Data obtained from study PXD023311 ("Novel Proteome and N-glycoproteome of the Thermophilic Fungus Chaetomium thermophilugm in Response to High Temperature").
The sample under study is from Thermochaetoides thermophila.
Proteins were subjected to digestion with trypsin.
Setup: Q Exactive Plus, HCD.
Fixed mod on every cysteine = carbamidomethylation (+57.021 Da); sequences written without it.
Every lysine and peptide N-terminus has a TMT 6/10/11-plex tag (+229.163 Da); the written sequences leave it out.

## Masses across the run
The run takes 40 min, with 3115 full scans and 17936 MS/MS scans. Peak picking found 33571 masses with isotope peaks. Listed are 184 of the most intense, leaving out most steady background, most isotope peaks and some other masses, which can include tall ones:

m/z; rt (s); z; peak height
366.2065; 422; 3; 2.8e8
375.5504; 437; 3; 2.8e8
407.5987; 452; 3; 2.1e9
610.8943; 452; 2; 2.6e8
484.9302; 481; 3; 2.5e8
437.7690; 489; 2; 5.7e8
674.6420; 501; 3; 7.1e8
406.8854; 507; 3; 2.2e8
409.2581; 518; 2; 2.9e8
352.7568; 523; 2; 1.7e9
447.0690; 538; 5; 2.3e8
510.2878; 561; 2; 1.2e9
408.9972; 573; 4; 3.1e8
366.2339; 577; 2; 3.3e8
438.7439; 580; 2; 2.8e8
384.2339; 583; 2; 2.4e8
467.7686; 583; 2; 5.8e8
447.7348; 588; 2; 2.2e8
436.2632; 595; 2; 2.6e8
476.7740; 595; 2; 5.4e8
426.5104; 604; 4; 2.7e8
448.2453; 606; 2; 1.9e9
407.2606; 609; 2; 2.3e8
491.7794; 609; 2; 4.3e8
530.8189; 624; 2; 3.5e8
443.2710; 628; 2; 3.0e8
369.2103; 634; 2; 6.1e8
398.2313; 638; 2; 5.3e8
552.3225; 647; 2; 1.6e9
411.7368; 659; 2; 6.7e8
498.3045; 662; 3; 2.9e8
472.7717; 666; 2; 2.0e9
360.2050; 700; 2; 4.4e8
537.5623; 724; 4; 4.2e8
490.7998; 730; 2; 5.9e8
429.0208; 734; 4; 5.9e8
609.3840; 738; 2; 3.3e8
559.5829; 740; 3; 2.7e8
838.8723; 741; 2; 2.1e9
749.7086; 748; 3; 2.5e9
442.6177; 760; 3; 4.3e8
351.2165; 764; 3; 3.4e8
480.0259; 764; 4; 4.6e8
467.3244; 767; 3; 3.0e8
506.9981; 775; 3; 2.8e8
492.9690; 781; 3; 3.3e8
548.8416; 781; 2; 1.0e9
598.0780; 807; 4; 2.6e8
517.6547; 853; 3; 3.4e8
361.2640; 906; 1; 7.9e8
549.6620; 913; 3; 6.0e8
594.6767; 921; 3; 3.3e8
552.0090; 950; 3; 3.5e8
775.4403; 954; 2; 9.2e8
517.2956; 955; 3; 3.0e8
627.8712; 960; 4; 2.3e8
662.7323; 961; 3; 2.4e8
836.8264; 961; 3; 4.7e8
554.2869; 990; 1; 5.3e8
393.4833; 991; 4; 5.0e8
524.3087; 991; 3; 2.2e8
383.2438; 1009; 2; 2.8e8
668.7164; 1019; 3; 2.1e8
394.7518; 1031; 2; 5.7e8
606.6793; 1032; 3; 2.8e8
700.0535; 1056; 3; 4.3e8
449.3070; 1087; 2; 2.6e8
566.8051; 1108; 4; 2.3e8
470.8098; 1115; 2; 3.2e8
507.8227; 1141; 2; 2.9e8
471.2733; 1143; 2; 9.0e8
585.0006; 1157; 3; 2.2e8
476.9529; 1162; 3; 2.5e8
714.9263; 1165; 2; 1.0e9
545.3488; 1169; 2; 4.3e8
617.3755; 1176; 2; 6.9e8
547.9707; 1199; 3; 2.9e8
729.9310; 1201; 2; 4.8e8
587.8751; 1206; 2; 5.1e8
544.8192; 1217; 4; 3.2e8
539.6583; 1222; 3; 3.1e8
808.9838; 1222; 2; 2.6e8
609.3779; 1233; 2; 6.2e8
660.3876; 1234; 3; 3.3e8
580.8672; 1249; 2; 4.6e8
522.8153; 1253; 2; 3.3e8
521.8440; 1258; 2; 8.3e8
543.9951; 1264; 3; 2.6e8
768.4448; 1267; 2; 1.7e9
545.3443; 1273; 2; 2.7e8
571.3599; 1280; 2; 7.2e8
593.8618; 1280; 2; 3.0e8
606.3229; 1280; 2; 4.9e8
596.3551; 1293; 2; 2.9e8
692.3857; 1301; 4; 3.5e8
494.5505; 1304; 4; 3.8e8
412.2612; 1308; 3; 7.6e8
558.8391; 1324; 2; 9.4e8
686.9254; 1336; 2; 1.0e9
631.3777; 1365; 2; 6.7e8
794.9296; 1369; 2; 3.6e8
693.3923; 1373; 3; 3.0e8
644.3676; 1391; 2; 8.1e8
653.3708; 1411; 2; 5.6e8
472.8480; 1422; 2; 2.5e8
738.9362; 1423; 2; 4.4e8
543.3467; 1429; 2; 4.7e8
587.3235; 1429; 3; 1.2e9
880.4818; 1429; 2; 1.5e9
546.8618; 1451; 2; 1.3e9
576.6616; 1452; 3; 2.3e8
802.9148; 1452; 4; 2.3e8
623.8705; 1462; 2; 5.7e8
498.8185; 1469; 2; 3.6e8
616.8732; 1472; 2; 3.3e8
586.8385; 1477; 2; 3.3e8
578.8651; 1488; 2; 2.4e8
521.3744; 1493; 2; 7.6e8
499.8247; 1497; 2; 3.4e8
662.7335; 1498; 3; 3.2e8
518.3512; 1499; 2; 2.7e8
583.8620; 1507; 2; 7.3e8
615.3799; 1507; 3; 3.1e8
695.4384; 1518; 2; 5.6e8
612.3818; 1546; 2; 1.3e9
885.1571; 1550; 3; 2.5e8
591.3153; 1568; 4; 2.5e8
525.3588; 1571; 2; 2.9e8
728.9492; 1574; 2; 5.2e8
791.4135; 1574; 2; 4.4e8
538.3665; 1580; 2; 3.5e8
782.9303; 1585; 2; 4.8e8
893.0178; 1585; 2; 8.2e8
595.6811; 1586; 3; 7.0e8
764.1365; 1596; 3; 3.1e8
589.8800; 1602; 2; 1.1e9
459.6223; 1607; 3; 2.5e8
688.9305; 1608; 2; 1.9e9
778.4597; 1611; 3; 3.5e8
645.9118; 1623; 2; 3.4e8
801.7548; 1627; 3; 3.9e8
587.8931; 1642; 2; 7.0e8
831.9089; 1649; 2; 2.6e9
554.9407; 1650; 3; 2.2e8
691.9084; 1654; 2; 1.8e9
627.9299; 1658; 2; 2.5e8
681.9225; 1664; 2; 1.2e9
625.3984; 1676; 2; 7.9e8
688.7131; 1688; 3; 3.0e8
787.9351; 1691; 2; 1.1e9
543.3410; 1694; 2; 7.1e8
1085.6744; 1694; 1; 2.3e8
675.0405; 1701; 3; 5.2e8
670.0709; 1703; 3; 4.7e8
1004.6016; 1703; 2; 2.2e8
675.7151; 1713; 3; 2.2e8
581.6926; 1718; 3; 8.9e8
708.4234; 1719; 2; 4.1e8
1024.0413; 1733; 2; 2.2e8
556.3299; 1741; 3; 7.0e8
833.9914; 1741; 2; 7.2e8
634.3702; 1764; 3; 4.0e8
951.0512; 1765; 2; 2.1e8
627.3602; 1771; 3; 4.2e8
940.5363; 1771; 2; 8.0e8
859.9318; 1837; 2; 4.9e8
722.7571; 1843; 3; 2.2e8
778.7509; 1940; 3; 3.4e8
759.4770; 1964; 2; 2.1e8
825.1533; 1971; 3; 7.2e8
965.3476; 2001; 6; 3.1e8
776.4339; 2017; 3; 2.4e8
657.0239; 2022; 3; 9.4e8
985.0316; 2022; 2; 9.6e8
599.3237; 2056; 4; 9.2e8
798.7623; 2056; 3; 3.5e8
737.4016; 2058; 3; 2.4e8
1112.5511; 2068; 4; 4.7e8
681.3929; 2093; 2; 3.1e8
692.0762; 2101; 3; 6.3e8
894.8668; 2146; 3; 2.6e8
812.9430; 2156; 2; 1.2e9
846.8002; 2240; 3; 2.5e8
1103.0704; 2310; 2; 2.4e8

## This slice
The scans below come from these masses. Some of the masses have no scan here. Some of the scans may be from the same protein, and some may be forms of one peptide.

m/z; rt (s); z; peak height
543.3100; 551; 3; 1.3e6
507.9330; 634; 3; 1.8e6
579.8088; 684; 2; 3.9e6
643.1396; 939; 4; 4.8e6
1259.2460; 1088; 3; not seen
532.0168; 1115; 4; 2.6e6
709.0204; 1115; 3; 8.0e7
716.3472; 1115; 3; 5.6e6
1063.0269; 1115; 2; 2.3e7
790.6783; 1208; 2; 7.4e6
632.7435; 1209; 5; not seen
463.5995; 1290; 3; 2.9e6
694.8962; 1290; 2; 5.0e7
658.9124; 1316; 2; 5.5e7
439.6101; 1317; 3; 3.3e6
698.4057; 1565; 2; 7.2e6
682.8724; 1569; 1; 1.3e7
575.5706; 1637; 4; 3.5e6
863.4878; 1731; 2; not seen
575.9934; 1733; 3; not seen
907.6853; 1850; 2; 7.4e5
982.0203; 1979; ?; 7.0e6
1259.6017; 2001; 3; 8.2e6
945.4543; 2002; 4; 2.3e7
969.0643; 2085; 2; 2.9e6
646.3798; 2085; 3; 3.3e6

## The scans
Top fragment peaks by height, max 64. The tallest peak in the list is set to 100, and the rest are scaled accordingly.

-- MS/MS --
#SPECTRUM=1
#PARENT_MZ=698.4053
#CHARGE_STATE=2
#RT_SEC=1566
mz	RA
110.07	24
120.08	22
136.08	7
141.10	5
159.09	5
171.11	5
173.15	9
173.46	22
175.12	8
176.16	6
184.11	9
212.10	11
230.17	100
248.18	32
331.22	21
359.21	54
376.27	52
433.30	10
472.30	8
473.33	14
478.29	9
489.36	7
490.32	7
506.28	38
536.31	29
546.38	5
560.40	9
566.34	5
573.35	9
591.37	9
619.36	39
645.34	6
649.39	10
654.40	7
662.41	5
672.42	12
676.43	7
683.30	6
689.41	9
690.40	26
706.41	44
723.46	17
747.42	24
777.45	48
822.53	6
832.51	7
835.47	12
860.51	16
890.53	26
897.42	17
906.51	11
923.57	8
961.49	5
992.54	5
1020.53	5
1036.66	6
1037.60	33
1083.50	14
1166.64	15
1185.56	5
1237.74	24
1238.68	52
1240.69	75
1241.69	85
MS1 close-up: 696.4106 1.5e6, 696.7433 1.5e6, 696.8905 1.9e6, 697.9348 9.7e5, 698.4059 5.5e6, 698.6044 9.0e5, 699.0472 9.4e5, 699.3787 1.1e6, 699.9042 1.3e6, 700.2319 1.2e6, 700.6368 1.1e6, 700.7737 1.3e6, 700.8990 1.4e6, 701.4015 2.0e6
Marked peaks:
- y1 +K, 376.27
- y2 +C, 536.31
- y3 +I, 649.39
- y4 +G, 706.41
- y5 +A, 777.45
- y6 +L, 890.53
- y7 +F, 1037.60
- b1 +E, 359.21
- b2 +F, 506.28
- b3 +L, 619.36
- b4 +A, 690.40
- b5 +G, 747.42
- b6 +I, 860.51
- b7 +C, 1020.53
- a1, 331.22
- a2, 478.29
- a3, 591.37
- a4, 662.41
- a6, 832.51
- a7, 992.54
- precursor-18(2+), 689.41
- GI internal, 171.11
- imm. F, 120.08
- whole tag, 230.17
Peptide call: EFLAGICK
P(correct): 99%

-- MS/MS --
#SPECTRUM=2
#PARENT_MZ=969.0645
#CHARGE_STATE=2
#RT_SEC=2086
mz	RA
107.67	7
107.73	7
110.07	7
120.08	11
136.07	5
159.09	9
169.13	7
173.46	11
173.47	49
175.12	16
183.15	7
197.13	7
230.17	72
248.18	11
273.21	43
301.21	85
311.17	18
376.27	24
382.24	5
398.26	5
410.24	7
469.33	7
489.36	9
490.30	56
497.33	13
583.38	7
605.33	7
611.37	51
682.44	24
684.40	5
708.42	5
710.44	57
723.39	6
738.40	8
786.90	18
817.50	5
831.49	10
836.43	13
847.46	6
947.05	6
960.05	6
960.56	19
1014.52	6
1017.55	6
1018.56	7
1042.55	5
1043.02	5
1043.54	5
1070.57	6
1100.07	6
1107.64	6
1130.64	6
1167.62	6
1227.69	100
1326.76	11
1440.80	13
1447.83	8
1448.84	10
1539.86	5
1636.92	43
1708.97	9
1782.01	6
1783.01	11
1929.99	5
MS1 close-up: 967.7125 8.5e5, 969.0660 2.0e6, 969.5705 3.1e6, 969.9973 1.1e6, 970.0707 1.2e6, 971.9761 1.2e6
Marked peaks:
- y1 +R, 175.12
- y4 +LTT, 490.30
- y5 +D, 605.33
- y7 +LL, 831.49
- y9 +GE, 1017.55
- y10 +L, 1130.64
- y11 +P, 1227.69
- y12 +V, 1326.76
- y13 +N, 1440.80
- y14 +V, 1539.86
- y15 +P, 1636.92
- b1 +A, 301.21
- b2 +P, 398.26
- b3 +V, 497.33
- b4 +N, 611.37
- b5 +V, 710.44
- b12, 1447.83
- a1, 273.21
- a3, 469.33
- a4, 583.38
- a5, 682.44
- precursor-18(2+), 960.05
- precursor-17(2+), 960.56
- PV-28 internal, 169.13
- PV internal, 197.13
- PVN internal, 311.17
- PVNV internal, 410.24
- whole tag, 230.17
- y9 M+1, 1018.56
- b12 M+1, 1448.84
Peptide call: APVNVPLGELLDLTTR
P(correct): 99%

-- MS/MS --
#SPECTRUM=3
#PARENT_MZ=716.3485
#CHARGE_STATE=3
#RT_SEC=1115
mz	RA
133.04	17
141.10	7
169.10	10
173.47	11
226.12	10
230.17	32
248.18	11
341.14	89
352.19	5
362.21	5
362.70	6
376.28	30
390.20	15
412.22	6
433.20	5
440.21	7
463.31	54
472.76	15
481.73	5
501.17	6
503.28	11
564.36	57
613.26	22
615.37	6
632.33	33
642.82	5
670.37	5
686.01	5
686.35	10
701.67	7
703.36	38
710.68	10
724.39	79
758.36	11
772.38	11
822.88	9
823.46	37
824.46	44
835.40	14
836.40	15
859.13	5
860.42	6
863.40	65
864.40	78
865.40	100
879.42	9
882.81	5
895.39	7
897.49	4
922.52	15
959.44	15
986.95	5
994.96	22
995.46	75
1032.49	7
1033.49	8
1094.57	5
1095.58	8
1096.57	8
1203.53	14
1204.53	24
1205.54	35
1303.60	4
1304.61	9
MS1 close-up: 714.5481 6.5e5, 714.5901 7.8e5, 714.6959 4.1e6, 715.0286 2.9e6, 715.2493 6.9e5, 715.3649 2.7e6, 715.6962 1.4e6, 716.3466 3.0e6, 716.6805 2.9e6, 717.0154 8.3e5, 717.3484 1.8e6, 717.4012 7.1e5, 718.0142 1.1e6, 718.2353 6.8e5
Marked peaks:
- y1 +K, 376.28
- y2 +S, 463.31
- y3 +T, 564.36
- y4 +C, 724.39
- y4(2+), 362.70
- y5 +V, 823.46
- y6 +V, 922.52
- y10(2+), 642.82
- y12(2+) +AC, 758.36
- y13(2+) +E, 822.88
- y14(2+) +I, 879.42
- b1 +C, 390.20
- b2 +I, 503.28
- b3 +E, 632.33
- b4 +A, 703.36
- b5 +C, 863.40
- a1, 362.21
- a5, 835.40
- precursor-17(3+), 710.68
- PAG internal, 226.12
- imm. C(cam), 133.04
- whole tag, 230.17
- a5 M+1, 836.40
Peptide call: CIEACPAGDVVCTSK and a sodium ion in place of a proton (+21.982 Da), position not fixed by the fragments
P(correct): 90%

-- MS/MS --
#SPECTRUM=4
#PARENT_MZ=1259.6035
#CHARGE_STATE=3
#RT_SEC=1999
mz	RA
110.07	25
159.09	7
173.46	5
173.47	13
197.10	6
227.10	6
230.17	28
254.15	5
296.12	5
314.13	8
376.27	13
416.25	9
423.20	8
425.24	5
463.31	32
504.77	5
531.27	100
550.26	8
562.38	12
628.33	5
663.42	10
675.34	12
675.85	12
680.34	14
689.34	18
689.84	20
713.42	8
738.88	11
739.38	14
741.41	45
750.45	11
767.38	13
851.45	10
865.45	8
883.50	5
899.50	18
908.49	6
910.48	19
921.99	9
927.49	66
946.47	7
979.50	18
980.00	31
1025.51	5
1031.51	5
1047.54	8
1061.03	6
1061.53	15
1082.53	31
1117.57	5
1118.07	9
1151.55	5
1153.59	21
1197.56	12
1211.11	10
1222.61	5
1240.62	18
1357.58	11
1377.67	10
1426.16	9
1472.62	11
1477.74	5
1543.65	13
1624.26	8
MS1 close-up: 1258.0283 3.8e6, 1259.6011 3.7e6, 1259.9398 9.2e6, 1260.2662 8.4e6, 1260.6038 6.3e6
Marked peaks:
- y1 +K, 376.27
- y2 +S, 463.31
- y3 +V, 562.38
- y4 +T, 663.42
- y5 +S, 750.45
- y6 +C, 910.48
- y7 +D, 1025.51
- y8 +G, 1082.53
- y9 +N[Deamidated], 1197.56
- y10 +C, 1357.58
- y11 +D, 1472.62
- y12 +A, 1543.65
- b1 +W, 416.25
- b2 +D, 531.27
- b3 +P, 628.33
- b4 +I, 741.41
- b5 +W, 927.49
- b7 +PE, 1153.59
- b8 +S, 1240.62
- b9 +H, 1377.67
- b9(2+), 689.34
- b10(2+) +V, 738.88
- b11(2+) +G, 767.38
- b13(2+) +PV, 865.45
- b14(2+) +I, 921.99
- b15(2+) +D, 979.50
- b16(2+) +Y, 1061.03
- b17(2+) +L, 1117.57
- b8-18, 1222.61
- b9-18(2+), 680.34
- a4, 713.42
- a5, 899.50
- PE internal, 227.10
- VGP internal, 254.15
- PES-18 internal, 296.12
- PES internal, 314.13
- PVID internal, 425.24
- PESHV internal, 550.26
- imm. H, 110.07
- imm. W, 159.09
- whole tag, 230.17
- b9(2+) M+1, 689.84
- b10(2+) M+1, 739.38
- b15(2+) M+1, 980.00
- b16(2+) M+1, 1061.53
- b17(2+) M+1, 1118.07
Peptide call: WDPIWPESHVGPVIDYLADCN[Deamidated]GDCSTVSK
P(correct): 99%

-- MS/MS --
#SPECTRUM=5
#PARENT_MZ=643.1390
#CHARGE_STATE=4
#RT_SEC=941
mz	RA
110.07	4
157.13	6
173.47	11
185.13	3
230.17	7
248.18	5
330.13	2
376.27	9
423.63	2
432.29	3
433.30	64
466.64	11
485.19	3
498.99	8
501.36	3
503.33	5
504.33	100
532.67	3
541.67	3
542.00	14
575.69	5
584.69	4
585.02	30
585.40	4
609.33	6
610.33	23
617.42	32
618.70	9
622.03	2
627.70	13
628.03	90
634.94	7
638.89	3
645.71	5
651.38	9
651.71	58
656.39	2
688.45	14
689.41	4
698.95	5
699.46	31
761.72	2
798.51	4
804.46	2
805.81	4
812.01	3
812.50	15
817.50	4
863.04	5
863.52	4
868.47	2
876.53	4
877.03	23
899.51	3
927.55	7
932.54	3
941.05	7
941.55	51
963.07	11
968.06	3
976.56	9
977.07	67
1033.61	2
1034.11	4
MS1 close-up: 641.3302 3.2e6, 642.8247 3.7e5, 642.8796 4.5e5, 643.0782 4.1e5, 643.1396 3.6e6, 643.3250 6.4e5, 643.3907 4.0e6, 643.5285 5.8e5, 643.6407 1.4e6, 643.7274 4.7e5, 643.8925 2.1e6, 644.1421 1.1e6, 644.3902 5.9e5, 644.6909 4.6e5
Marked peaks:
- y1 +K, 376.27
- y2 +G, 433.30
- y3 +A, 504.33
- y4 +I, 617.42
- y5 +A, 688.45
- y6 +E, 817.50
- b3(2+) +GKK, 501.36
- b5(2+) +PA, 585.40
- b6(2+) +V, 634.94
- b6(3+), 423.63
- b7(2+) +E, 699.46
- b7(3+), 466.64
- b8(3+) +P, 498.99
- b9(2+) +E, 812.50
- b9(3+), 542.00
- b10(2+) +E, 877.03
- b10(3+), 585.02
- b11(2+) +E, 941.55
- b11(3+), 628.03
- b12(2+) +A, 977.07
- b12(3+), 651.71
- b13(2+) +I, 1033.61
- b13(3+), 689.41
- b11-18(2+), 932.54
- b12-18(2+), 968.06
- precursor-17(4+), 638.89
- AI-28 internal, 157.13
- AI internal, 185.13
- EEA internal, 330.13
- EPEE internal, 485.19
- whole tag, 230.17
- b13(2+) M+1, 1034.11
Peptide call: GKKPAVEPEEEAIAGK
P(correct): 99%

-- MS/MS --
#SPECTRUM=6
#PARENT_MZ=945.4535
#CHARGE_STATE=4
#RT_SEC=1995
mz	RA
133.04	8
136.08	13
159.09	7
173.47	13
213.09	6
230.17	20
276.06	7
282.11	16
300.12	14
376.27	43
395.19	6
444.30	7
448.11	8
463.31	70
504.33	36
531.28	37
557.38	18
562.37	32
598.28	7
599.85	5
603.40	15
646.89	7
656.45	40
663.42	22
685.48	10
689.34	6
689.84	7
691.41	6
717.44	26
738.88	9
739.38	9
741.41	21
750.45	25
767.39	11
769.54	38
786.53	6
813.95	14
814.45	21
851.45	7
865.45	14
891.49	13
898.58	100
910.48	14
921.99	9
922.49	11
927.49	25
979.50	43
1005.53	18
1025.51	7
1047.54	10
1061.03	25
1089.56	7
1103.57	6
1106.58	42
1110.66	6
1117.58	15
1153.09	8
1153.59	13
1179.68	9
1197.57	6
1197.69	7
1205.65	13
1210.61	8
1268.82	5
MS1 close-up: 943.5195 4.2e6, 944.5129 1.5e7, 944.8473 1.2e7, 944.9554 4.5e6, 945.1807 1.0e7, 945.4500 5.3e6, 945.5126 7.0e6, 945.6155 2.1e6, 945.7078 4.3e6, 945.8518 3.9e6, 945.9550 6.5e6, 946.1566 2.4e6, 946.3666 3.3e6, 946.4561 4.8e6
Marked peaks:
- y1 +K, 376.27
- y2 +S, 463.31
- y3 +V, 562.37
- y4 +T, 663.42
- y5 +S, 750.45
- y6 +C, 910.48
- y7 +D, 1025.51
- b2 +WD, 531.28
- b4 +PI, 741.41
- b5 +W, 927.49
- b7 +PE, 1153.59
- b9(2+) +SH, 689.34
- b10(2+) +V, 738.88
- b11(2+) +G, 767.39
- b13(2+) +PV, 865.45
- b14(2+) +I, 921.99
- b15(2+) +D, 979.50
- b16(2+) +Y, 1061.03
- b17(2+) +L, 1117.58
- b18(2+) +A, 1153.09
- b19(2+) +D, 1210.61
- DP internal, 213.09
- DC internal, 276.06
- DCN[Deamidated]G internal, 448.11
- imm. C(cam), 133.04
- imm. Y, 136.08
- imm. W, 159.09
- whole tag, 230.17
- b9(2+) M+1, 689.84
- b10(2+) M+1, 739.38
- b14(2+) M+1, 922.49
Peptide call: WDPIWPESHVGPVIDYLADCN[Deamidated]GDCSTVSK picked at isotope +2
P(correct): 90%

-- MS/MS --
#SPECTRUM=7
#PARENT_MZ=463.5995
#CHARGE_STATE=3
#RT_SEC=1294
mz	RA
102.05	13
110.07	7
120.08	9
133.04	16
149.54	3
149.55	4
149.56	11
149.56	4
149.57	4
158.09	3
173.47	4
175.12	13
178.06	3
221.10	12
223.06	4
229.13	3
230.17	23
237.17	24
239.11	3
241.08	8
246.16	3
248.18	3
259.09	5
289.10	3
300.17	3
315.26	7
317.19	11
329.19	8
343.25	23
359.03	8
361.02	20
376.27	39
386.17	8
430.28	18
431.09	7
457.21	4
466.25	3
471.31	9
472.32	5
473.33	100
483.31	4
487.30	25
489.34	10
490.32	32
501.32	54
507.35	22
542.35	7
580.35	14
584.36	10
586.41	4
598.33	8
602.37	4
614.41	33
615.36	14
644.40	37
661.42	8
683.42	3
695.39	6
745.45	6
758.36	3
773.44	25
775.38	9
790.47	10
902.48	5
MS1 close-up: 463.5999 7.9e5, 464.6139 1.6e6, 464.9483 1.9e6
Marked peaks:
- y1 +R, 175.12
- y2 +A, 246.16
- y3 +A, 317.19
- y5 +GI, 487.30
- y6 +Q, 615.36
- y7 +C, 775.38
- b1 +L, 343.25
- b2 +S, 430.28
- b3 +A, 501.32
- b4 +I, 614.41
- y1-17, 158.09
- y2-17, 229.13
- y3-17, 300.17
- y6-17, 598.33
- y7-17, 758.36
- b3-18, 483.31
- a1, 315.26
- a3, 473.33
- a4, 586.41
- CQ internal, 289.10
- imm. C(cam), 133.04
- whole tag, 230.17
Peptide call: LSAICQGIAAR
P(correct): 99%

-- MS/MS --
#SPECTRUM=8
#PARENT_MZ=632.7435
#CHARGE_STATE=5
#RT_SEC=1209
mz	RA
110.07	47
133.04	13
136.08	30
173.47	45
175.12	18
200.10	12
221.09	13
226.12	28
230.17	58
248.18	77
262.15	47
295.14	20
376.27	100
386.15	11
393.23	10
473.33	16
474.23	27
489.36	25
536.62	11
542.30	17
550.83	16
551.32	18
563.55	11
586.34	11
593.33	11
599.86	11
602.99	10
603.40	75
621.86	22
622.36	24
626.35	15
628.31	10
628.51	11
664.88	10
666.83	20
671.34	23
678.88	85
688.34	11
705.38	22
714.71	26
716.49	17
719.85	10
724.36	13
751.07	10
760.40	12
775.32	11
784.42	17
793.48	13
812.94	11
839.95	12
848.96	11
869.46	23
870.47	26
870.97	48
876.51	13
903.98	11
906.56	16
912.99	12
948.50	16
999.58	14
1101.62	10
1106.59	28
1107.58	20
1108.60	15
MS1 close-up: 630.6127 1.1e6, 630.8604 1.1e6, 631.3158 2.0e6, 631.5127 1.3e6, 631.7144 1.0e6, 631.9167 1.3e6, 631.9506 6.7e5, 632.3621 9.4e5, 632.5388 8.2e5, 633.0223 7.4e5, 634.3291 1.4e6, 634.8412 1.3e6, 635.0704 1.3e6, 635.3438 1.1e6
Marked peaks:
- y1 +K, 376.27
- y2 +I, 489.36
- y3 +N, 603.40
- y4 +I, 716.49
- y5 +C, 876.51
- y7 +PQ, 1101.62
- y7(2+), 551.32
- b5, 793.48
- b6 +L, 906.56
- b8(2+) +HG, 550.83
- b9(2+) +A, 586.34
- b10(2+) +A, 621.86
- b11(2+) +N, 678.88
- b13(2+) +PN, 784.42
- b14(2+) +G, 812.94
- b14(3+), 542.30
- b15-17(2+), 839.95
- b16-17(2+), 903.98
- GAA internal, 200.10
- PQC internal, 386.15
- imm. H, 110.07
- imm. C(cam), 133.04
- imm. Y, 136.08
- whole tag, 230.17
- b10(2+) M+1, 622.36
Peptide call: HEIIALHGAANPNGAQAYPQCINIK picked at isotope +1
P(correct): 45%
Competing matches: HEIIALHGAANPN[Deamidated]GAQAYPQCINIK (prob. 25%); HEIIALHGAANPNGAQ[Deamidated]AYPQCINIK (prob. 25%)
Either deamidation, or the instrument picked a heavier isotope.

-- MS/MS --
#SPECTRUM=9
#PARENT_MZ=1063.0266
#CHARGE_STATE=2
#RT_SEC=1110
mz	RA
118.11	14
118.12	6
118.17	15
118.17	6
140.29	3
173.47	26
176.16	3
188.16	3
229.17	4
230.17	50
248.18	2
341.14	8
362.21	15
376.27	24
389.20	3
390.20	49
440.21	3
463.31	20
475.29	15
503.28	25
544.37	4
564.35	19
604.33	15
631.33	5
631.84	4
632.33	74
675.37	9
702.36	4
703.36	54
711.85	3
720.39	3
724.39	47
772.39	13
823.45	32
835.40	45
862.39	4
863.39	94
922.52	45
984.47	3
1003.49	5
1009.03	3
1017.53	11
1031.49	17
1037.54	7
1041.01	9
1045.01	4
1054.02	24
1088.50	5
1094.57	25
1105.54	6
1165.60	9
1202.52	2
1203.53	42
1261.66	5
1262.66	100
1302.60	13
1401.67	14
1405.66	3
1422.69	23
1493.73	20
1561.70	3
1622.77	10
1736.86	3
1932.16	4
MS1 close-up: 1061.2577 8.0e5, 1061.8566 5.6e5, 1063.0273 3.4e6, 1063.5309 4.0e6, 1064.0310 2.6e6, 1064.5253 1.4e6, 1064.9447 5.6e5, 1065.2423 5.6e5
Against scan 3, this peptide measures about 21.99 Da lighter. Shared peaks include scan 3's b4, b5, y1, y2, y3, y4, y5 and y6. Moved by the same mass, divided by the ion's charge: that scan's y10(2+) to 631.84.
Marked peaks:
- y1 +K, 376.27
- y2 +S, 463.31
- y3 +T, 564.35
- y4 +C, 724.39
- y5 +V, 823.45
- y6 +V, 922.52
- y7 +D, 1037.54
- y8 +G, 1094.57
- y9 +A, 1165.60
- y10 +P, 1262.66
- y10(2+), 631.84
- y11 +C, 1422.69
- y11(2+), 711.85
- y12 +A, 1493.73
- y13 +E, 1622.77
- b1 +C, 390.20
- b2 +I, 503.28
- b3 +E, 632.33
- b4 +A, 703.36
- b5 +C, 863.39
- b7 +PA, 1031.49
- b8 +G, 1088.50
- b9 +D, 1203.53
- b10 +V, 1302.60
- b11 +V, 1401.67
- b12 +C, 1561.70
- y11-17, 1405.66
- a1, 362.21
- a2, 475.29
- a3, 604.33
- a4, 675.37
- a5, 835.40
- a7, 1003.49
- precursor-18(2+), 1054.02
- PAGD internal, 341.14
- PAGDV internal, 440.21
- whole tag, 230.17
Peptide call: CIEACPAGDVVCTSK
P(correct): 99%

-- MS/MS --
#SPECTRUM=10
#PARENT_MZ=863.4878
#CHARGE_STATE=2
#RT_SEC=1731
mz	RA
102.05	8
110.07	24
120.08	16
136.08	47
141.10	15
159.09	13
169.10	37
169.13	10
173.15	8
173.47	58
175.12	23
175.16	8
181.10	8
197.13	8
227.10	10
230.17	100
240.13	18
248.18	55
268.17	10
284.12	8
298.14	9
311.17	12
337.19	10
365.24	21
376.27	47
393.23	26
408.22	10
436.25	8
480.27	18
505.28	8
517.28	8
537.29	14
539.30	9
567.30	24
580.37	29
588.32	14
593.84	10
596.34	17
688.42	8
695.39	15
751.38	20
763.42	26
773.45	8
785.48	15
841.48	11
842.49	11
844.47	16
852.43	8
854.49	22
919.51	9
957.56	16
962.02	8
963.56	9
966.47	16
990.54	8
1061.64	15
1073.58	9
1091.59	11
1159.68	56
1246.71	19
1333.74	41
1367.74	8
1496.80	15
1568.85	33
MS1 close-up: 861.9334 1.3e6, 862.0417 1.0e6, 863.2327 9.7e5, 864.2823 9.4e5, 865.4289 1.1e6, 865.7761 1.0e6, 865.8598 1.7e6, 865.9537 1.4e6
Marked peaks:
- y1 +R, 175.12
- y9, 963.56
- y11 +PV, 1159.68
- y12 +S, 1246.71
- y13 +S, 1333.74
- b1 +Y, 393.23
- b2 +S, 480.27
- b3 +S, 567.30
- b5 +PV, 763.42
- b7 +VG, 919.51
- b8 +A, 990.54
- b9 +T, 1091.59
- b11 +LY, 1367.74
- y4-17, 505.28
- b6-18, 844.47
- b9-18, 1073.58
- a1, 365.24
- a3, 539.30
- precursor-18(2+), 854.49
- imm. Y, 136.08
- whole tag, 230.17
Peptide call: YSSPVVGATLYALR
P(correct): 99%

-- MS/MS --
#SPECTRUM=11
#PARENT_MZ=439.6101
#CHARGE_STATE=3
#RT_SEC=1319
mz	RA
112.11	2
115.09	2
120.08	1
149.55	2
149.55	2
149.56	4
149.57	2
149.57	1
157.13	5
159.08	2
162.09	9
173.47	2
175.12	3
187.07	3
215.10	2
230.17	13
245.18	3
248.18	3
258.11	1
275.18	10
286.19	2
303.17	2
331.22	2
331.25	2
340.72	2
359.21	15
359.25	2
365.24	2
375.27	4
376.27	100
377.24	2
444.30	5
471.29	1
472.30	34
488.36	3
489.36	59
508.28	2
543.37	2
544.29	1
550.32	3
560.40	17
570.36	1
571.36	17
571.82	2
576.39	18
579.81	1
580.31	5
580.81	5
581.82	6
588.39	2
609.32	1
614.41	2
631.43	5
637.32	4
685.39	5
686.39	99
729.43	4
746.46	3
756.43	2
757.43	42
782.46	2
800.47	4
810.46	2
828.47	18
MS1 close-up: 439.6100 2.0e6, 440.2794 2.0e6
Marked peaks:
- y1 +K, 376.27
- y2 +I, 489.36
- y2(2+), 245.18
- y3 +A, 560.40
- y4 +A, 631.43
- y5 +D, 746.46
- b1 +E, 359.21
- b2 +L, 472.30
- b3 +V, 571.36
- b4 +D, 686.39
- b5 +A, 757.43
- b6 +A, 828.47
- y1-17, 359.25
- y4-17, 614.41
- y5-17, 729.43
- b6-18, 810.46
- a1, 331.22
- a2, 444.30
- a3, 543.37
- a6, 800.47
- DA-28 internal, 159.08
- DA internal, 187.07
- VD internal, 215.10
- DAA internal, 258.11
- whole tag, 230.17
Peptide call: ELVDAAIK
P(correct): 99%

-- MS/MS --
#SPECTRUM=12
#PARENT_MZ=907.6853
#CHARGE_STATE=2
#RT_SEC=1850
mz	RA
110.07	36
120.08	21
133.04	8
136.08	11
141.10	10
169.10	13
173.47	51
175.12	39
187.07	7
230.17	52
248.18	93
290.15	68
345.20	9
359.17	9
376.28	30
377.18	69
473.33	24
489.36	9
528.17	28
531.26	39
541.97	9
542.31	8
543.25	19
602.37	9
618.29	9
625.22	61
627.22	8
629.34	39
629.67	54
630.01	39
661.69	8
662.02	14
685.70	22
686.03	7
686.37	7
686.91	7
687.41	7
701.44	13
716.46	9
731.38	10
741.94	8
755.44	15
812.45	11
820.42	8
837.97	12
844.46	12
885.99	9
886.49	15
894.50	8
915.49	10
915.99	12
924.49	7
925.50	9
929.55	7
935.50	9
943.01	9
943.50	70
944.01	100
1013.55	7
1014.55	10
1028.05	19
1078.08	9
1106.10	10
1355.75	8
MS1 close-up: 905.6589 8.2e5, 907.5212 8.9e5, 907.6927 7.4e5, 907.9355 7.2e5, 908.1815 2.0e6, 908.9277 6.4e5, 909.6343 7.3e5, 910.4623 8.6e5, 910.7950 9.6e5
Marked peaks: nothing assigned
Peptide call: no peptide assigned

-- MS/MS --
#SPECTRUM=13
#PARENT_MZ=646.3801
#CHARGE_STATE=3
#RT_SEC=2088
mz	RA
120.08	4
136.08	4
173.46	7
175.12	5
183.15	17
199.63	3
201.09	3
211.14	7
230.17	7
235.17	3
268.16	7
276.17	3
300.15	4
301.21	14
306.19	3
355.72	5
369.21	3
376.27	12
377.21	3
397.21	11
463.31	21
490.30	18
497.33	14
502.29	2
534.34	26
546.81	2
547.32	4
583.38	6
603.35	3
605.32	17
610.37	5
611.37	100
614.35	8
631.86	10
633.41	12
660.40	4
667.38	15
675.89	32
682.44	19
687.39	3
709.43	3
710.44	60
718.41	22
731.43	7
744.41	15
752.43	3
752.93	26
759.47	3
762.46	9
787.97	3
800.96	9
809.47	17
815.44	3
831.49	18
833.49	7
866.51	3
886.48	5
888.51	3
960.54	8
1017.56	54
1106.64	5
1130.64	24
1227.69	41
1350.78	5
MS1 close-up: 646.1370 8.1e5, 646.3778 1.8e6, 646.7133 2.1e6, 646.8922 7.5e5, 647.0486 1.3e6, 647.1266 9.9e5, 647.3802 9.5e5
The same neutral mass as scan 2, in a different charge state and at about the same time. The peaks in common include that scan's b5, y1, y4, y5, y7, y9, y10 and y11.
Marked peaks:
- y1 +R, 175.12
- y2 +T, 276.17
- y3 +T, 377.21
- y4 +L, 490.30
- y5 +D, 605.32
- y6 +L, 718.41
- y7 +L, 831.49
- y8 +E, 960.54
- y9 +G, 1017.56
- y10 +L, 1130.64
- y11 +P, 1227.69
- y11(2+), 614.35
- b1 +A, 301.21
- b3 +PV, 497.33
- b4 +N, 611.37
- b5 +V, 710.44
- b9, 1106.64
- a4, 583.38
- a5, 682.44
- PL-28 internal, 183.15
- PL internal, 211.14
- PLG internal, 268.16
- LGE internal, 300.15
- PLGE internal, 397.21
- whole tag, 230.17
Peptide call: APVNVPLGELLDLTTR
P(correct): 99%

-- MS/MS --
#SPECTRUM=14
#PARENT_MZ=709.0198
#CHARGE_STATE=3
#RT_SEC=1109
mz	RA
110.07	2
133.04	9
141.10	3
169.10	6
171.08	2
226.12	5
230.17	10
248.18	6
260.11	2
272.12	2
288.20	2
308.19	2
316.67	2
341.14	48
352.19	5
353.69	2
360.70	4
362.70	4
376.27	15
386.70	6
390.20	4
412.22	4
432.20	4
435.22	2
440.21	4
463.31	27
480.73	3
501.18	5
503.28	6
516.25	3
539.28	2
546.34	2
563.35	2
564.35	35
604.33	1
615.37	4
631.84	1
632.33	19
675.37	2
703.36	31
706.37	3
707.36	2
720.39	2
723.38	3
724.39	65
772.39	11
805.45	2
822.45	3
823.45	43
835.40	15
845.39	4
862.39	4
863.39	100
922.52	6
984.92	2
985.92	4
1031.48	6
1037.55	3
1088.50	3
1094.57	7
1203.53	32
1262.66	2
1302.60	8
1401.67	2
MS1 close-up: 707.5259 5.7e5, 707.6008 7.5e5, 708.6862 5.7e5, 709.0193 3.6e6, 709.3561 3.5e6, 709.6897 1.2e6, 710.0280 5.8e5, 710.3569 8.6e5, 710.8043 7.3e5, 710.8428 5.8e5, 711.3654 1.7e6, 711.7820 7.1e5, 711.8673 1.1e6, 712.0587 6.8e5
The same neutral mass as scan 9, at another charge and at about the same time. Shared peaks include scan 9's y3, y4, y5, y6, y7, y8, y10 and y10(2+).
Marked peaks:
- y1 +K, 376.27
- y2 +S, 463.31
- y3 +T, 564.35
- y4 +C, 724.39
- y4(2+), 362.70
- y5 +V, 823.45
- y6 +V, 922.52
- y7 +D, 1037.55
- y8 +G, 1094.57
- y10 +PA, 1262.66
- y10(2+), 631.84
- b1 +C, 390.20
- b2 +I, 503.28
- b3 +E, 632.33
- b4 +A, 703.36
- b5 +C, 863.39
- b7 +PA, 1031.48
- b8 +G, 1088.50
- b9 +D, 1203.53
- b10 +V, 1302.60
- b11 +V, 1401.67
- y3-18, 546.34
- y4-18, 706.37
- y4-17, 707.36
- y4-18(2+), 353.69
- y5-18, 805.45
- b5-18, 845.39
- a3, 604.33
- a4, 675.37
- a5, 835.40
- PA-28 internal, 141.10
- PA internal, 169.10
- PAG internal, 226.12
- VC internal, 260.11
- GDV internal, 272.12
- PAGD internal, 341.14
- PAGDV internal, 440.21
- PAGDVV internal, 539.28
- imm. C(cam), 133.04
- whole tag, 230.17
Peptide call: CIEACPAGDVVCTSK
P(correct): 99%

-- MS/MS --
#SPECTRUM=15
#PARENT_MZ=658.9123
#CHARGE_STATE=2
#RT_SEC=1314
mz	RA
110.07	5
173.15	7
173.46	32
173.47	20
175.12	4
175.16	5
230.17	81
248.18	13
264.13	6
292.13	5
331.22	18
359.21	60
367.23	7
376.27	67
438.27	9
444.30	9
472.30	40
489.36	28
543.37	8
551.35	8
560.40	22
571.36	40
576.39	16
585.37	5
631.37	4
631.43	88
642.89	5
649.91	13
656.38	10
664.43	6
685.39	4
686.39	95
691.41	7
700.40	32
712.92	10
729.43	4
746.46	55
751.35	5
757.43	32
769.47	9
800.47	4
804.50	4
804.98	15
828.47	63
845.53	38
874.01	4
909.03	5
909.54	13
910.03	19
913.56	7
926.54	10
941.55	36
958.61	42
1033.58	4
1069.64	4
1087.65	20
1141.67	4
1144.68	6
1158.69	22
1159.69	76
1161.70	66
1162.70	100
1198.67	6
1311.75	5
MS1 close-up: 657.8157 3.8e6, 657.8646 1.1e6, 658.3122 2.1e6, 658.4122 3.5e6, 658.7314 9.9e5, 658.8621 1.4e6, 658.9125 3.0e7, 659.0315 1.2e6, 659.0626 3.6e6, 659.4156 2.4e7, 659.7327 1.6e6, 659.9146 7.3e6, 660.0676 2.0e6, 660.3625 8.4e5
Same neutral mass as scan 11, at another charge and at about the same time. The peaks in common include that scan's b4, b5, b6, y1, y2, y3, y4 and y5.
Marked peaks:
- y1 +K, 376.27
- y2 +I, 489.36
- y3 +A, 560.40
- y4 +A, 631.43
- y5 +D, 746.46
- y6 +V, 845.53
- y7 +L, 958.61
- b1 +E, 359.21
- b2 +L, 472.30
- b3 +V, 571.36
- b4 +D, 686.39
- b5 +A, 757.43
- b6 +A, 828.47
- b7 +I, 941.55
- y5-17, 729.43
- a1, 331.22
- a2, 444.30
- a3, 543.37
- a6, 800.47
- a7, 913.56
- precursor-18(2+), 649.91
- whole tag, 230.17
Peptide call: ELVDAAIK
P(correct): 99%

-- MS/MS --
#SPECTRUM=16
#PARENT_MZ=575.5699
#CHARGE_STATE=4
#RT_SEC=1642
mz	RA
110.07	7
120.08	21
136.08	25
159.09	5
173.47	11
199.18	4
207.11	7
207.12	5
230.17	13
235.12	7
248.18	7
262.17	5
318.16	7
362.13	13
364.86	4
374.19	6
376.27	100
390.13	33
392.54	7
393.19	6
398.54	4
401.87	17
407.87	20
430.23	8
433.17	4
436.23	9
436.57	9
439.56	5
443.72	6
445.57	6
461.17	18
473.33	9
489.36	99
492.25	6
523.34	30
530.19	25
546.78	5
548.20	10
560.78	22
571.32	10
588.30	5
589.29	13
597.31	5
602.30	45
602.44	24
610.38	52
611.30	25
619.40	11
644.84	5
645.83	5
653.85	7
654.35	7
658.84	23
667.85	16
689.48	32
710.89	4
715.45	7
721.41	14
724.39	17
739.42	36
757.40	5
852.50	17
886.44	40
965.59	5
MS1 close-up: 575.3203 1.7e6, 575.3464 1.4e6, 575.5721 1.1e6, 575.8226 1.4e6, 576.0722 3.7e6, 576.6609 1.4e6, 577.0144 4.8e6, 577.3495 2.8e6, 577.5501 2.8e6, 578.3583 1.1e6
Marked peaks:
- y1 +K, 376.27
- y2 +F, 523.34
- y2(2+), 262.17
- y3 +S, 610.38
- y4 +E, 739.42
- y5 +I, 852.50
- y6 +I, 965.59
- b3 +GFH, 571.32
- b4 +W, 757.40
- b5 +E, 886.44
- b5(2+), 443.72
- b6(2+) +P, 492.25
- b7(2+) +H, 560.78
- b7(3+), 374.19
- b8(2+) +T, 611.30
- b8(3+), 407.87
- b9(2+) +I, 667.85
- b9(3+), 445.57
- b10(2+) +I, 724.39
- y4-18, 721.41
- b8-18(2+), 602.30
- b9-18(2+), 658.84
- PH-28 internal, 207.12
- PH internal, 235.12
- imm. H, 110.07
- imm. F, 120.08
- imm. W, 159.09
- whole tag, 230.17
Peptide call: GFHWEPHTIIIESFK
P(correct): 99%

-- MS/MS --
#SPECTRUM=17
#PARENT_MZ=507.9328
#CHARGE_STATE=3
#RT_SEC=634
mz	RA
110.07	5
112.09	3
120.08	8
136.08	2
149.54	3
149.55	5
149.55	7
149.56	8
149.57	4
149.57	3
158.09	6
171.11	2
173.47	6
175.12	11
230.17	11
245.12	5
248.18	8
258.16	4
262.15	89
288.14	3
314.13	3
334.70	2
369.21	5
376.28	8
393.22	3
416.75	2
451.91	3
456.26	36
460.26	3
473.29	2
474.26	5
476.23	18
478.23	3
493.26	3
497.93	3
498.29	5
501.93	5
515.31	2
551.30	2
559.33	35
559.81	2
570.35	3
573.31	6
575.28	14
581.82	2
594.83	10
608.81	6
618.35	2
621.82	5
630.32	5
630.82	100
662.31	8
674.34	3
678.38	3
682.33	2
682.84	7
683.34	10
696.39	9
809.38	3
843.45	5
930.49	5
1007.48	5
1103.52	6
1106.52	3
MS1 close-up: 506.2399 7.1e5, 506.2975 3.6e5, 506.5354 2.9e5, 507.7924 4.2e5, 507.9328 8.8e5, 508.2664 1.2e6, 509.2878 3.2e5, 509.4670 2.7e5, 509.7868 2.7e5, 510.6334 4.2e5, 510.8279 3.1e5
Marked peaks:
- y1 +R, 175.12
- y2 +S, 262.15
- y4 +TD, 478.23
- y5 +P, 575.28
- y5(2+), 288.14
- y6 +S, 662.31
- y7 +F, 809.38
- y9 +PT, 1007.48
- b2 +ER, 515.31
- b2(2+), 258.16
- b6(2+), 474.26
- b8(2+) +PT, 573.31
- b9(2+) +D, 630.82
- b10(2+) +S, 674.34
- y1-17, 158.09
- y2-17, 245.12
- b2-17, 498.29
- b4-17, 696.39
- b5-17, 843.45
- b6-17, 930.49
- b9-18(2+), 621.82
- precursor-18(3+), 501.93
- PTD internal, 314.13
- imm. R-17, 112.09
- imm. F, 120.08
- whole tag, 230.17
Peptide call: ERPTFSPTDSR
P(correct): 99%

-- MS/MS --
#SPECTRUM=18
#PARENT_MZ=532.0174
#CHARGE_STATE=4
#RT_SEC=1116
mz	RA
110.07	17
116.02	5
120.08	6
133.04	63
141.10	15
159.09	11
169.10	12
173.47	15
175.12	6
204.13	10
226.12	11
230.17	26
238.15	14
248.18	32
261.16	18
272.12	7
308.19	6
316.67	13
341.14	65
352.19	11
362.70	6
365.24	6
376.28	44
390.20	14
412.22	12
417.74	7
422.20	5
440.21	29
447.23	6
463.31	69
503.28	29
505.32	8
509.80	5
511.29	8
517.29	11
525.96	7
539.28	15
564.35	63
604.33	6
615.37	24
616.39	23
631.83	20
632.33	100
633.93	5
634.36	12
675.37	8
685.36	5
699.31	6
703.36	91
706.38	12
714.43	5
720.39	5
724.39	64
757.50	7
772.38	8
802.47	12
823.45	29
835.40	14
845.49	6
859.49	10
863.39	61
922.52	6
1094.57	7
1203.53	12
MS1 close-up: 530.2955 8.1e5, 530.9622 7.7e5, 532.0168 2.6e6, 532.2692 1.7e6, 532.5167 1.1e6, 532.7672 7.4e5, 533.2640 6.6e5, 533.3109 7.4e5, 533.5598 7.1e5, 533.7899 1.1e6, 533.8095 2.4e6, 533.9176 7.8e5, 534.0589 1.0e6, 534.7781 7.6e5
Same neutral mass as scan 9, in a different charge state and at about the same time. The peaks in common include that scan's y1, y2, y3, y4, y5, y6, y8 and y10(2+).
Marked peaks:
- y1 +K, 376.28
- y2 +S, 463.31
- y3 +T, 564.35
- y4 +C, 724.39
- y4(2+), 362.70
- y5 +V, 823.45
- y6 +V, 922.52
- y8 +GD, 1094.57
- y10(2+) +PA, 631.83
- b1 +C, 390.20
- b2 +I, 503.28
- b3 +E, 632.33
- b4 +A, 703.36
- b5 +C, 863.39
- b9, 1203.53
- y4-18, 706.38
- b4-18, 685.36
- a3, 604.33
- a4, 675.37
- a5, 835.40
- PA-28 internal, 141.10
- PA internal, 169.10
- PAG internal, 226.12
- GDV internal, 272.12
- PAGD internal, 341.14
- PAGDV internal, 440.21
- PAGDVV internal, 539.28
- imm. C(cam), 133.04
- whole tag, 230.17
Peptide call: CIEACPAGDVVCTSK
P(correct): 99%

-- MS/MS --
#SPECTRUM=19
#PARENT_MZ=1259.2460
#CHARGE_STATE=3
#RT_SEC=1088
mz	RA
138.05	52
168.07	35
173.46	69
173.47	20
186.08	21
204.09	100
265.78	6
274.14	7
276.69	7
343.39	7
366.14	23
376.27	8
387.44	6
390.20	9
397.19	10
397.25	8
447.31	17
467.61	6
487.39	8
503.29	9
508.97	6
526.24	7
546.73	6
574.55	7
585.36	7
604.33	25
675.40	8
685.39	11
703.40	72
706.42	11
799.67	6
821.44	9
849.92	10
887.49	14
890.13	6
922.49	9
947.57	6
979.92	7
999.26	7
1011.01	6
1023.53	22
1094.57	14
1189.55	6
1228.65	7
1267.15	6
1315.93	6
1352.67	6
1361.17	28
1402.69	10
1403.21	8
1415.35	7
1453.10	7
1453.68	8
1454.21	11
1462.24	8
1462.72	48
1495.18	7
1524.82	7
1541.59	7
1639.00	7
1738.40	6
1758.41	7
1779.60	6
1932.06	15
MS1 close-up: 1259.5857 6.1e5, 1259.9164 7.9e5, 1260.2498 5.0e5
Marked peaks:
- y1 +K, 376.27
- y2 +A, 447.31
- y4 +CV, 706.42
- y5 +D, 821.44
- y6 +T, 922.49
- y7 +T, 1023.53
- y8 +A, 1094.57
- b1 +C, 390.20
- b2 +I, 503.29
- b3 +T, 604.33
- b4 +V, 703.40
- b6 +PS, 887.49
- b4-18, 685.39
- a4, 675.40
- HexNAc fragment, 138.05
- HexNAc-2H2O, 168.07
- HexNAc-H2O, 186.08
- HexNAc, 204.09
- HexHexNAc, 366.14
- Y0(2+), 1361.17
- Y1(2+), 1462.72
- ATT internal, 274.14
Peptide call: CITVPSPNESQANATTDCVAK, carrying an N-glycan of composition HexNAc2Hex4 (+1054.370 Da) at an undetermined site
P(correct): 90%

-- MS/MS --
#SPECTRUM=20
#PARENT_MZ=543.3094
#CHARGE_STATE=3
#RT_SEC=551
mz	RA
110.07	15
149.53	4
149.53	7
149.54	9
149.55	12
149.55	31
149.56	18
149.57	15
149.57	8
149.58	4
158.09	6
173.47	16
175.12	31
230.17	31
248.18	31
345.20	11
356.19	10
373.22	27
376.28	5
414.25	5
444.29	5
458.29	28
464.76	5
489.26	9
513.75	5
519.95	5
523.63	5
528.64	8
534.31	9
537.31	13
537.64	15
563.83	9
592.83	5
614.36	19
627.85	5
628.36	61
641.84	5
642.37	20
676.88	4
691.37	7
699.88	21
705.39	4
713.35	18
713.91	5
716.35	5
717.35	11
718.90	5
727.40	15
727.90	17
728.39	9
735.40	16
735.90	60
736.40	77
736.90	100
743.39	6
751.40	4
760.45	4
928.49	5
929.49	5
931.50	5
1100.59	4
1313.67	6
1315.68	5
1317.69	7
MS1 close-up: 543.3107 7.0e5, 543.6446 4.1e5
Marked peaks:
- y1 +R, 175.12
- y3 +PT, 373.22
- y6 +PNE, 713.35
- y8(2+) +NK, 592.83
- y9(2+) +V, 642.37
- b1 +D, 345.20
- b4(2+) +VNK, 458.29
- b6(2+) +PN, 563.83
- b7(2+) +E, 628.36
- b8(2+) +P, 676.88
- b9(2+) +T, 727.40
- y1-17, 158.09
- y3-17, 356.19
- b9-17(2+), 718.90
- precursor-18(3+), 537.31
- precursor-17(3+), 537.64
- whole tag, 230.17
- b9(2+) M+1, 727.90
Peptide call: DVNKPNEPTR
P(correct): 99%

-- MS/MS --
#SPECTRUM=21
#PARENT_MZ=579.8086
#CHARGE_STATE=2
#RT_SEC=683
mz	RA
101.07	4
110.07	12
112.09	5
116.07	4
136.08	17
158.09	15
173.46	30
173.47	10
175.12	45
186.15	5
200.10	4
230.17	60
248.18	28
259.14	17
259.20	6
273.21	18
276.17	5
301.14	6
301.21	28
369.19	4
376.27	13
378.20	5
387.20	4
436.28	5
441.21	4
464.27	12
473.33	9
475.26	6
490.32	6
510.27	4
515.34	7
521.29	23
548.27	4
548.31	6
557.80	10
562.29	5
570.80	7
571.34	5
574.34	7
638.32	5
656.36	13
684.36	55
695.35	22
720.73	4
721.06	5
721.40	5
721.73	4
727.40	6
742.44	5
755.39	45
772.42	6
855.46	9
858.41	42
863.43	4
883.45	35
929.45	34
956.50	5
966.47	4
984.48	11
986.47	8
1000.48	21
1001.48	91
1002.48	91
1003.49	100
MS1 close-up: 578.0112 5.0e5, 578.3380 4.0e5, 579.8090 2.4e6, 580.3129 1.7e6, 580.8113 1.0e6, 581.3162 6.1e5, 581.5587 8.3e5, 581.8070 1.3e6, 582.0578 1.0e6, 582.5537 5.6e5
Marked peaks:
- y1 +R, 175.12
- y2 +T, 276.17
- y4 +AQ, 475.26
- y5 +Y, 638.32
- y6 +G, 695.35
- y7 +Y, 858.41
- b1 +A, 301.21
- b2 +Y, 464.27
- b3 +G, 521.29
- b4 +Y, 684.36
- b5 +A, 755.39
- b6 +Q, 883.45
- y1-17, 158.09
- y2-17, 259.14
- y3-17, 387.20
- a1, 273.21
- a2, 436.28
- a4, 656.36
- a5, 727.40
- a6, 855.46
- precursor-18(2+), 570.80
- imm. Q, 101.07
- imm. R-17, 112.09
- imm. Y, 136.08
- whole tag, 230.17
Peptide call: AYGYAQTR
P(correct): 99%

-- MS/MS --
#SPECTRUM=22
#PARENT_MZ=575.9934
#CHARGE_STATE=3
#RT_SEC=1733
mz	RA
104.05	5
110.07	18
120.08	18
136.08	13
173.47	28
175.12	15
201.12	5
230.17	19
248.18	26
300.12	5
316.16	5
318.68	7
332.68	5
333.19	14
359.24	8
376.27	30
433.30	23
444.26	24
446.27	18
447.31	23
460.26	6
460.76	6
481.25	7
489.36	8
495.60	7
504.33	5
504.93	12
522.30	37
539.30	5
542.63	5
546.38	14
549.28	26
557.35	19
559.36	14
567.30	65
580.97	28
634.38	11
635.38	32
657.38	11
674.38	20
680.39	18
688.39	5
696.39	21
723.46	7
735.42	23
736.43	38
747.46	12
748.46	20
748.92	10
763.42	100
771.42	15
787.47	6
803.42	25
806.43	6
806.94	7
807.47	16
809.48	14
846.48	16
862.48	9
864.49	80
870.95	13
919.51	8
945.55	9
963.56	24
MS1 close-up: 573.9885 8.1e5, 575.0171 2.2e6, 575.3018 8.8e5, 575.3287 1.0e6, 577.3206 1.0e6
Same neutral mass as scan 10, in a different charge state and at about the same time. Shared peaks include scan 10's b3, b5, b7, y1 and y9.
Marked peaks:
- y1 +R, 175.12
- y3 +AL, 359.24
- y4 +Y, 522.30
- y5 +L, 635.38
- y6 +T, 736.43
- y7 +A, 807.47
- y8 +G, 864.49
- y9 +V, 963.56
- b3 +YSS, 567.30
- b5 +PV, 763.42
- b6 +V, 862.48
- b7 +G, 919.51
- y8-18, 846.48
- y9-18, 945.55
- b3-18, 549.28
- a3, 539.30
- a5, 735.42
- imm. Y, 136.08
- whole tag, 230.17
Peptide call: YSSPVVGATLYALR
P(correct): 99%

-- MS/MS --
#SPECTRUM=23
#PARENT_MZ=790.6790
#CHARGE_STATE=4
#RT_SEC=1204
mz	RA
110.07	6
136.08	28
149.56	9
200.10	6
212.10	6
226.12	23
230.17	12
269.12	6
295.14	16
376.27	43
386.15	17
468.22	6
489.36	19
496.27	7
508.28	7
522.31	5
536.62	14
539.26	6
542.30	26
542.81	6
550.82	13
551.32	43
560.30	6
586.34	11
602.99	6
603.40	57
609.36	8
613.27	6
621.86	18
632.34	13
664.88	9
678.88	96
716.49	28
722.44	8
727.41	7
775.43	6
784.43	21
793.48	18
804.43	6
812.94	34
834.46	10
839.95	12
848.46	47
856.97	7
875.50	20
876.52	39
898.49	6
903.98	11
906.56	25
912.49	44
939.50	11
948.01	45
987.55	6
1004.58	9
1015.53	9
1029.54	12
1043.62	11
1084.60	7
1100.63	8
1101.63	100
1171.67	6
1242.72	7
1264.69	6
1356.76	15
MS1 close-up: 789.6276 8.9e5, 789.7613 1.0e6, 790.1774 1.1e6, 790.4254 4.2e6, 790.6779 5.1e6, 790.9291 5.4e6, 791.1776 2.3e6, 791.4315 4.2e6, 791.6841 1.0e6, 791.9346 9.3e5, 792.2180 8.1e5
Marked peaks:
- y1 +K, 376.27
- y2 +I, 489.36
- y3 +N, 603.40
- y4 +I, 716.49
- y5 +C, 876.52
- y6 +Q, 1004.58
- y7 +P, 1101.63
- y7(2+), 551.32
- y8 +Y, 1264.69
- b2 +HE, 496.27
- b3 +I, 609.36
- b4 +I, 722.44
- b5 +A, 793.48
- b6 +L, 906.56
- b7 +H, 1043.62
- b7(2+), 522.31
- b8 +G, 1100.63
- b8(2+), 550.82
- b9 +A, 1171.67
- b9(2+), 586.34
- b10 +A, 1242.72
- b10(2+), 621.86
- b11 +N, 1356.76
- b11(2+), 678.88
- b12(2+) +P, 727.41
- b13(2+) +N, 784.43
- b14(2+) +G, 812.94
- b14(3+), 542.30
- b15(2+) +A, 848.46
- b16(2+) +Q, 912.49
- b17(2+) +A, 948.01
- b17(3+), 632.34
- b18(2+) +Y, 1029.54
- y6-17, 987.55
- y7-17, 1084.60
- y7-17(2+), 542.81
- b13-18(2+), 775.43
- b14-17(2+), 804.43
- b15-17(2+), 839.95
- b16-17(2+), 903.98
- b17-17(2+), 939.50
- AQ internal, 200.10
- NP internal, 212.10
- PQ internal, 226.12
- PNG internal, 269.12
- PQC internal, 386.15
- PNGAQ internal, 468.22
- PNGAQA internal, 539.26
- PQCIN internal, 613.27
- imm. H, 110.07
- imm. Y, 136.08
- whole tag, 230.17
Peptide call: HEIIALHGAANPNGAQAYPQCINIK picked at isotope +1
P(correct): 99%

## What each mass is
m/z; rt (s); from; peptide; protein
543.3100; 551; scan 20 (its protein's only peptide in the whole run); DVNKPNEPTR; Condensin complex subunit 2 (G0SBJ6) (rests on one peptide)
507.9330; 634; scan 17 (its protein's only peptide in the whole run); ERPTFSPTDSR; Zn(2)-C6 fungal-type domain-containing protein (G0S5U6) (rests on one peptide)
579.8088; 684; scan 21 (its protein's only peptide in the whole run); AYGYAQTR; Putative siderochrome-iron transporter protein (G0S4D0) (rests on one peptide)
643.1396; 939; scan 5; GKKPAVEPEEEAIAGK; AAA+ ATPase domain-containing protein (G0RYS5)
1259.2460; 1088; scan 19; CITVPSPNESQANATTDCVAK, carrying an N-glycan of composition HexNAc2Hex4 (+1054.370 Da) at an undetermined site; Uncharacterized protein (G0SDZ7)
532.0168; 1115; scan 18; CIEACPAGDVVCTSK; Uncharacterized protein (G0SDZ7)
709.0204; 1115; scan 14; CIEACPAGDVVCTSK; Uncharacterized protein (G0SDZ7)
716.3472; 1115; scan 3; CIEACPAGDVVCTSK plus a sodium ion in place of a proton (+21.982 Da), site not determined; Uncharacterized protein (G0SDZ7)
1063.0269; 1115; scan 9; CIEACPAGDVVCTSK; Uncharacterized protein (G0SDZ7)
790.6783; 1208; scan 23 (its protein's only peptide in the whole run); HEIIALHGAANPNGAQAYPQCINIK picked at isotope +1; lytic cellulose monooxygenase (C4-dehydrogenating) (G0S5P8) (rests on one peptide)
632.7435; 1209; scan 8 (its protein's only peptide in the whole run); HEIIALHGAANPNGAQAYPQCINIK picked at isotope +1 (uncertain); lytic cellulose monooxygenase (C4-dehydrogenating) (G0S5P8) (rests on one peptide)
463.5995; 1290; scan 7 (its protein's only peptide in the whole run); LSAICQGIAAR; Aminoglycoside phosphotransferase domain-containing protein (G0RZI3) (rests on one peptide)
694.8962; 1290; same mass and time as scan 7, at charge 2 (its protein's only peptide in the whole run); LSAICQGIAAR; Aminoglycoside phosphotransferase domain-containing protein (G0RZI3) (rests on one peptide)
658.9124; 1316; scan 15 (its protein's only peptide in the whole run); ELVDAAIK; Fe2OG dioxygenase domain-containing protein (G0SG45) (rests on one peptide)
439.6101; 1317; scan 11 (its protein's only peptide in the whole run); ELVDAAIK; Fe2OG dioxygenase domain-containing protein (G0SG45) (rests on one peptide)
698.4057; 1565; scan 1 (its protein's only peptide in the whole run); EFLAGICK; GTPase-activating protein gyp2-like protein (G0RZW8) (rests on one peptide)
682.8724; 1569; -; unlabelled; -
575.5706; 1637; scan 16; GFHWEPHTIIIESFK; AAA+ ATPase domain-containing protein (G0RYS5)
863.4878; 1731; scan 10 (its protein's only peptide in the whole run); YSSPVVGATLYALR; Uncharacterized protein (G0RZD1) (rests on one peptide)
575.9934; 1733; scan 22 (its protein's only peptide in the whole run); YSSPVVGATLYALR; Uncharacterized protein (G0RZD1) (rests on one peptide)
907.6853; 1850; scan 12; unlabelled; -
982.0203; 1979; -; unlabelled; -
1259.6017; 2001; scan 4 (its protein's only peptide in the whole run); WDPIWPESHVGPVIDYLADCN[Deamidated]GDCSTVSK; lytic cellulose monooxygenase (C4-dehydrogenating) (G0S5P8) (rests on one peptide)
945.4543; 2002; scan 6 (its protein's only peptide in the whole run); WDPIWPESHVGPVIDYLADCN[Deamidated]GDCSTVSK picked at isotope +2; lytic cellulose monooxygenase (C4-dehydrogenating) (G0S5P8) (rests on one peptide)
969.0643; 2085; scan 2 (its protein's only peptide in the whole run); APVNVPLGELLDLTTR; Pre-rRNA-processing protein RIX1 (G0S5R0) (rests on one peptide)
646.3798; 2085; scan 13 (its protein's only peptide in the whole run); APVNVPLGELLDLTTR; Pre-rRNA-processing protein RIX1 (G0S5R0) (rests on one peptide)

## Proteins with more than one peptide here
- Scans 3, 9, 14, 18 and 19: 2 peptides of Uncharacterized protein (CTHT_0053570, G0SDZ7, Chaetomium thermophilum). These scans cover residues 39-74 of its 195 residues.
- Scans 4, 6, 8 and 23: 2 peptides of lytic cellulose monooxygenase (C4-dehydrogenating) (CTHT_0025030, G0S5P8, Chaetomium thermophilum). These scans cover residues 101-129 and 178-202 of its 346 residues.
- Scans 5 and 16: 2 peptides of AAA+ ATPase domain-containing protein (CTHT_0007730, G0RYS5, Chaetomium thermophilum). These scans cover residues 229-243 and 643-658 of its 733 residues.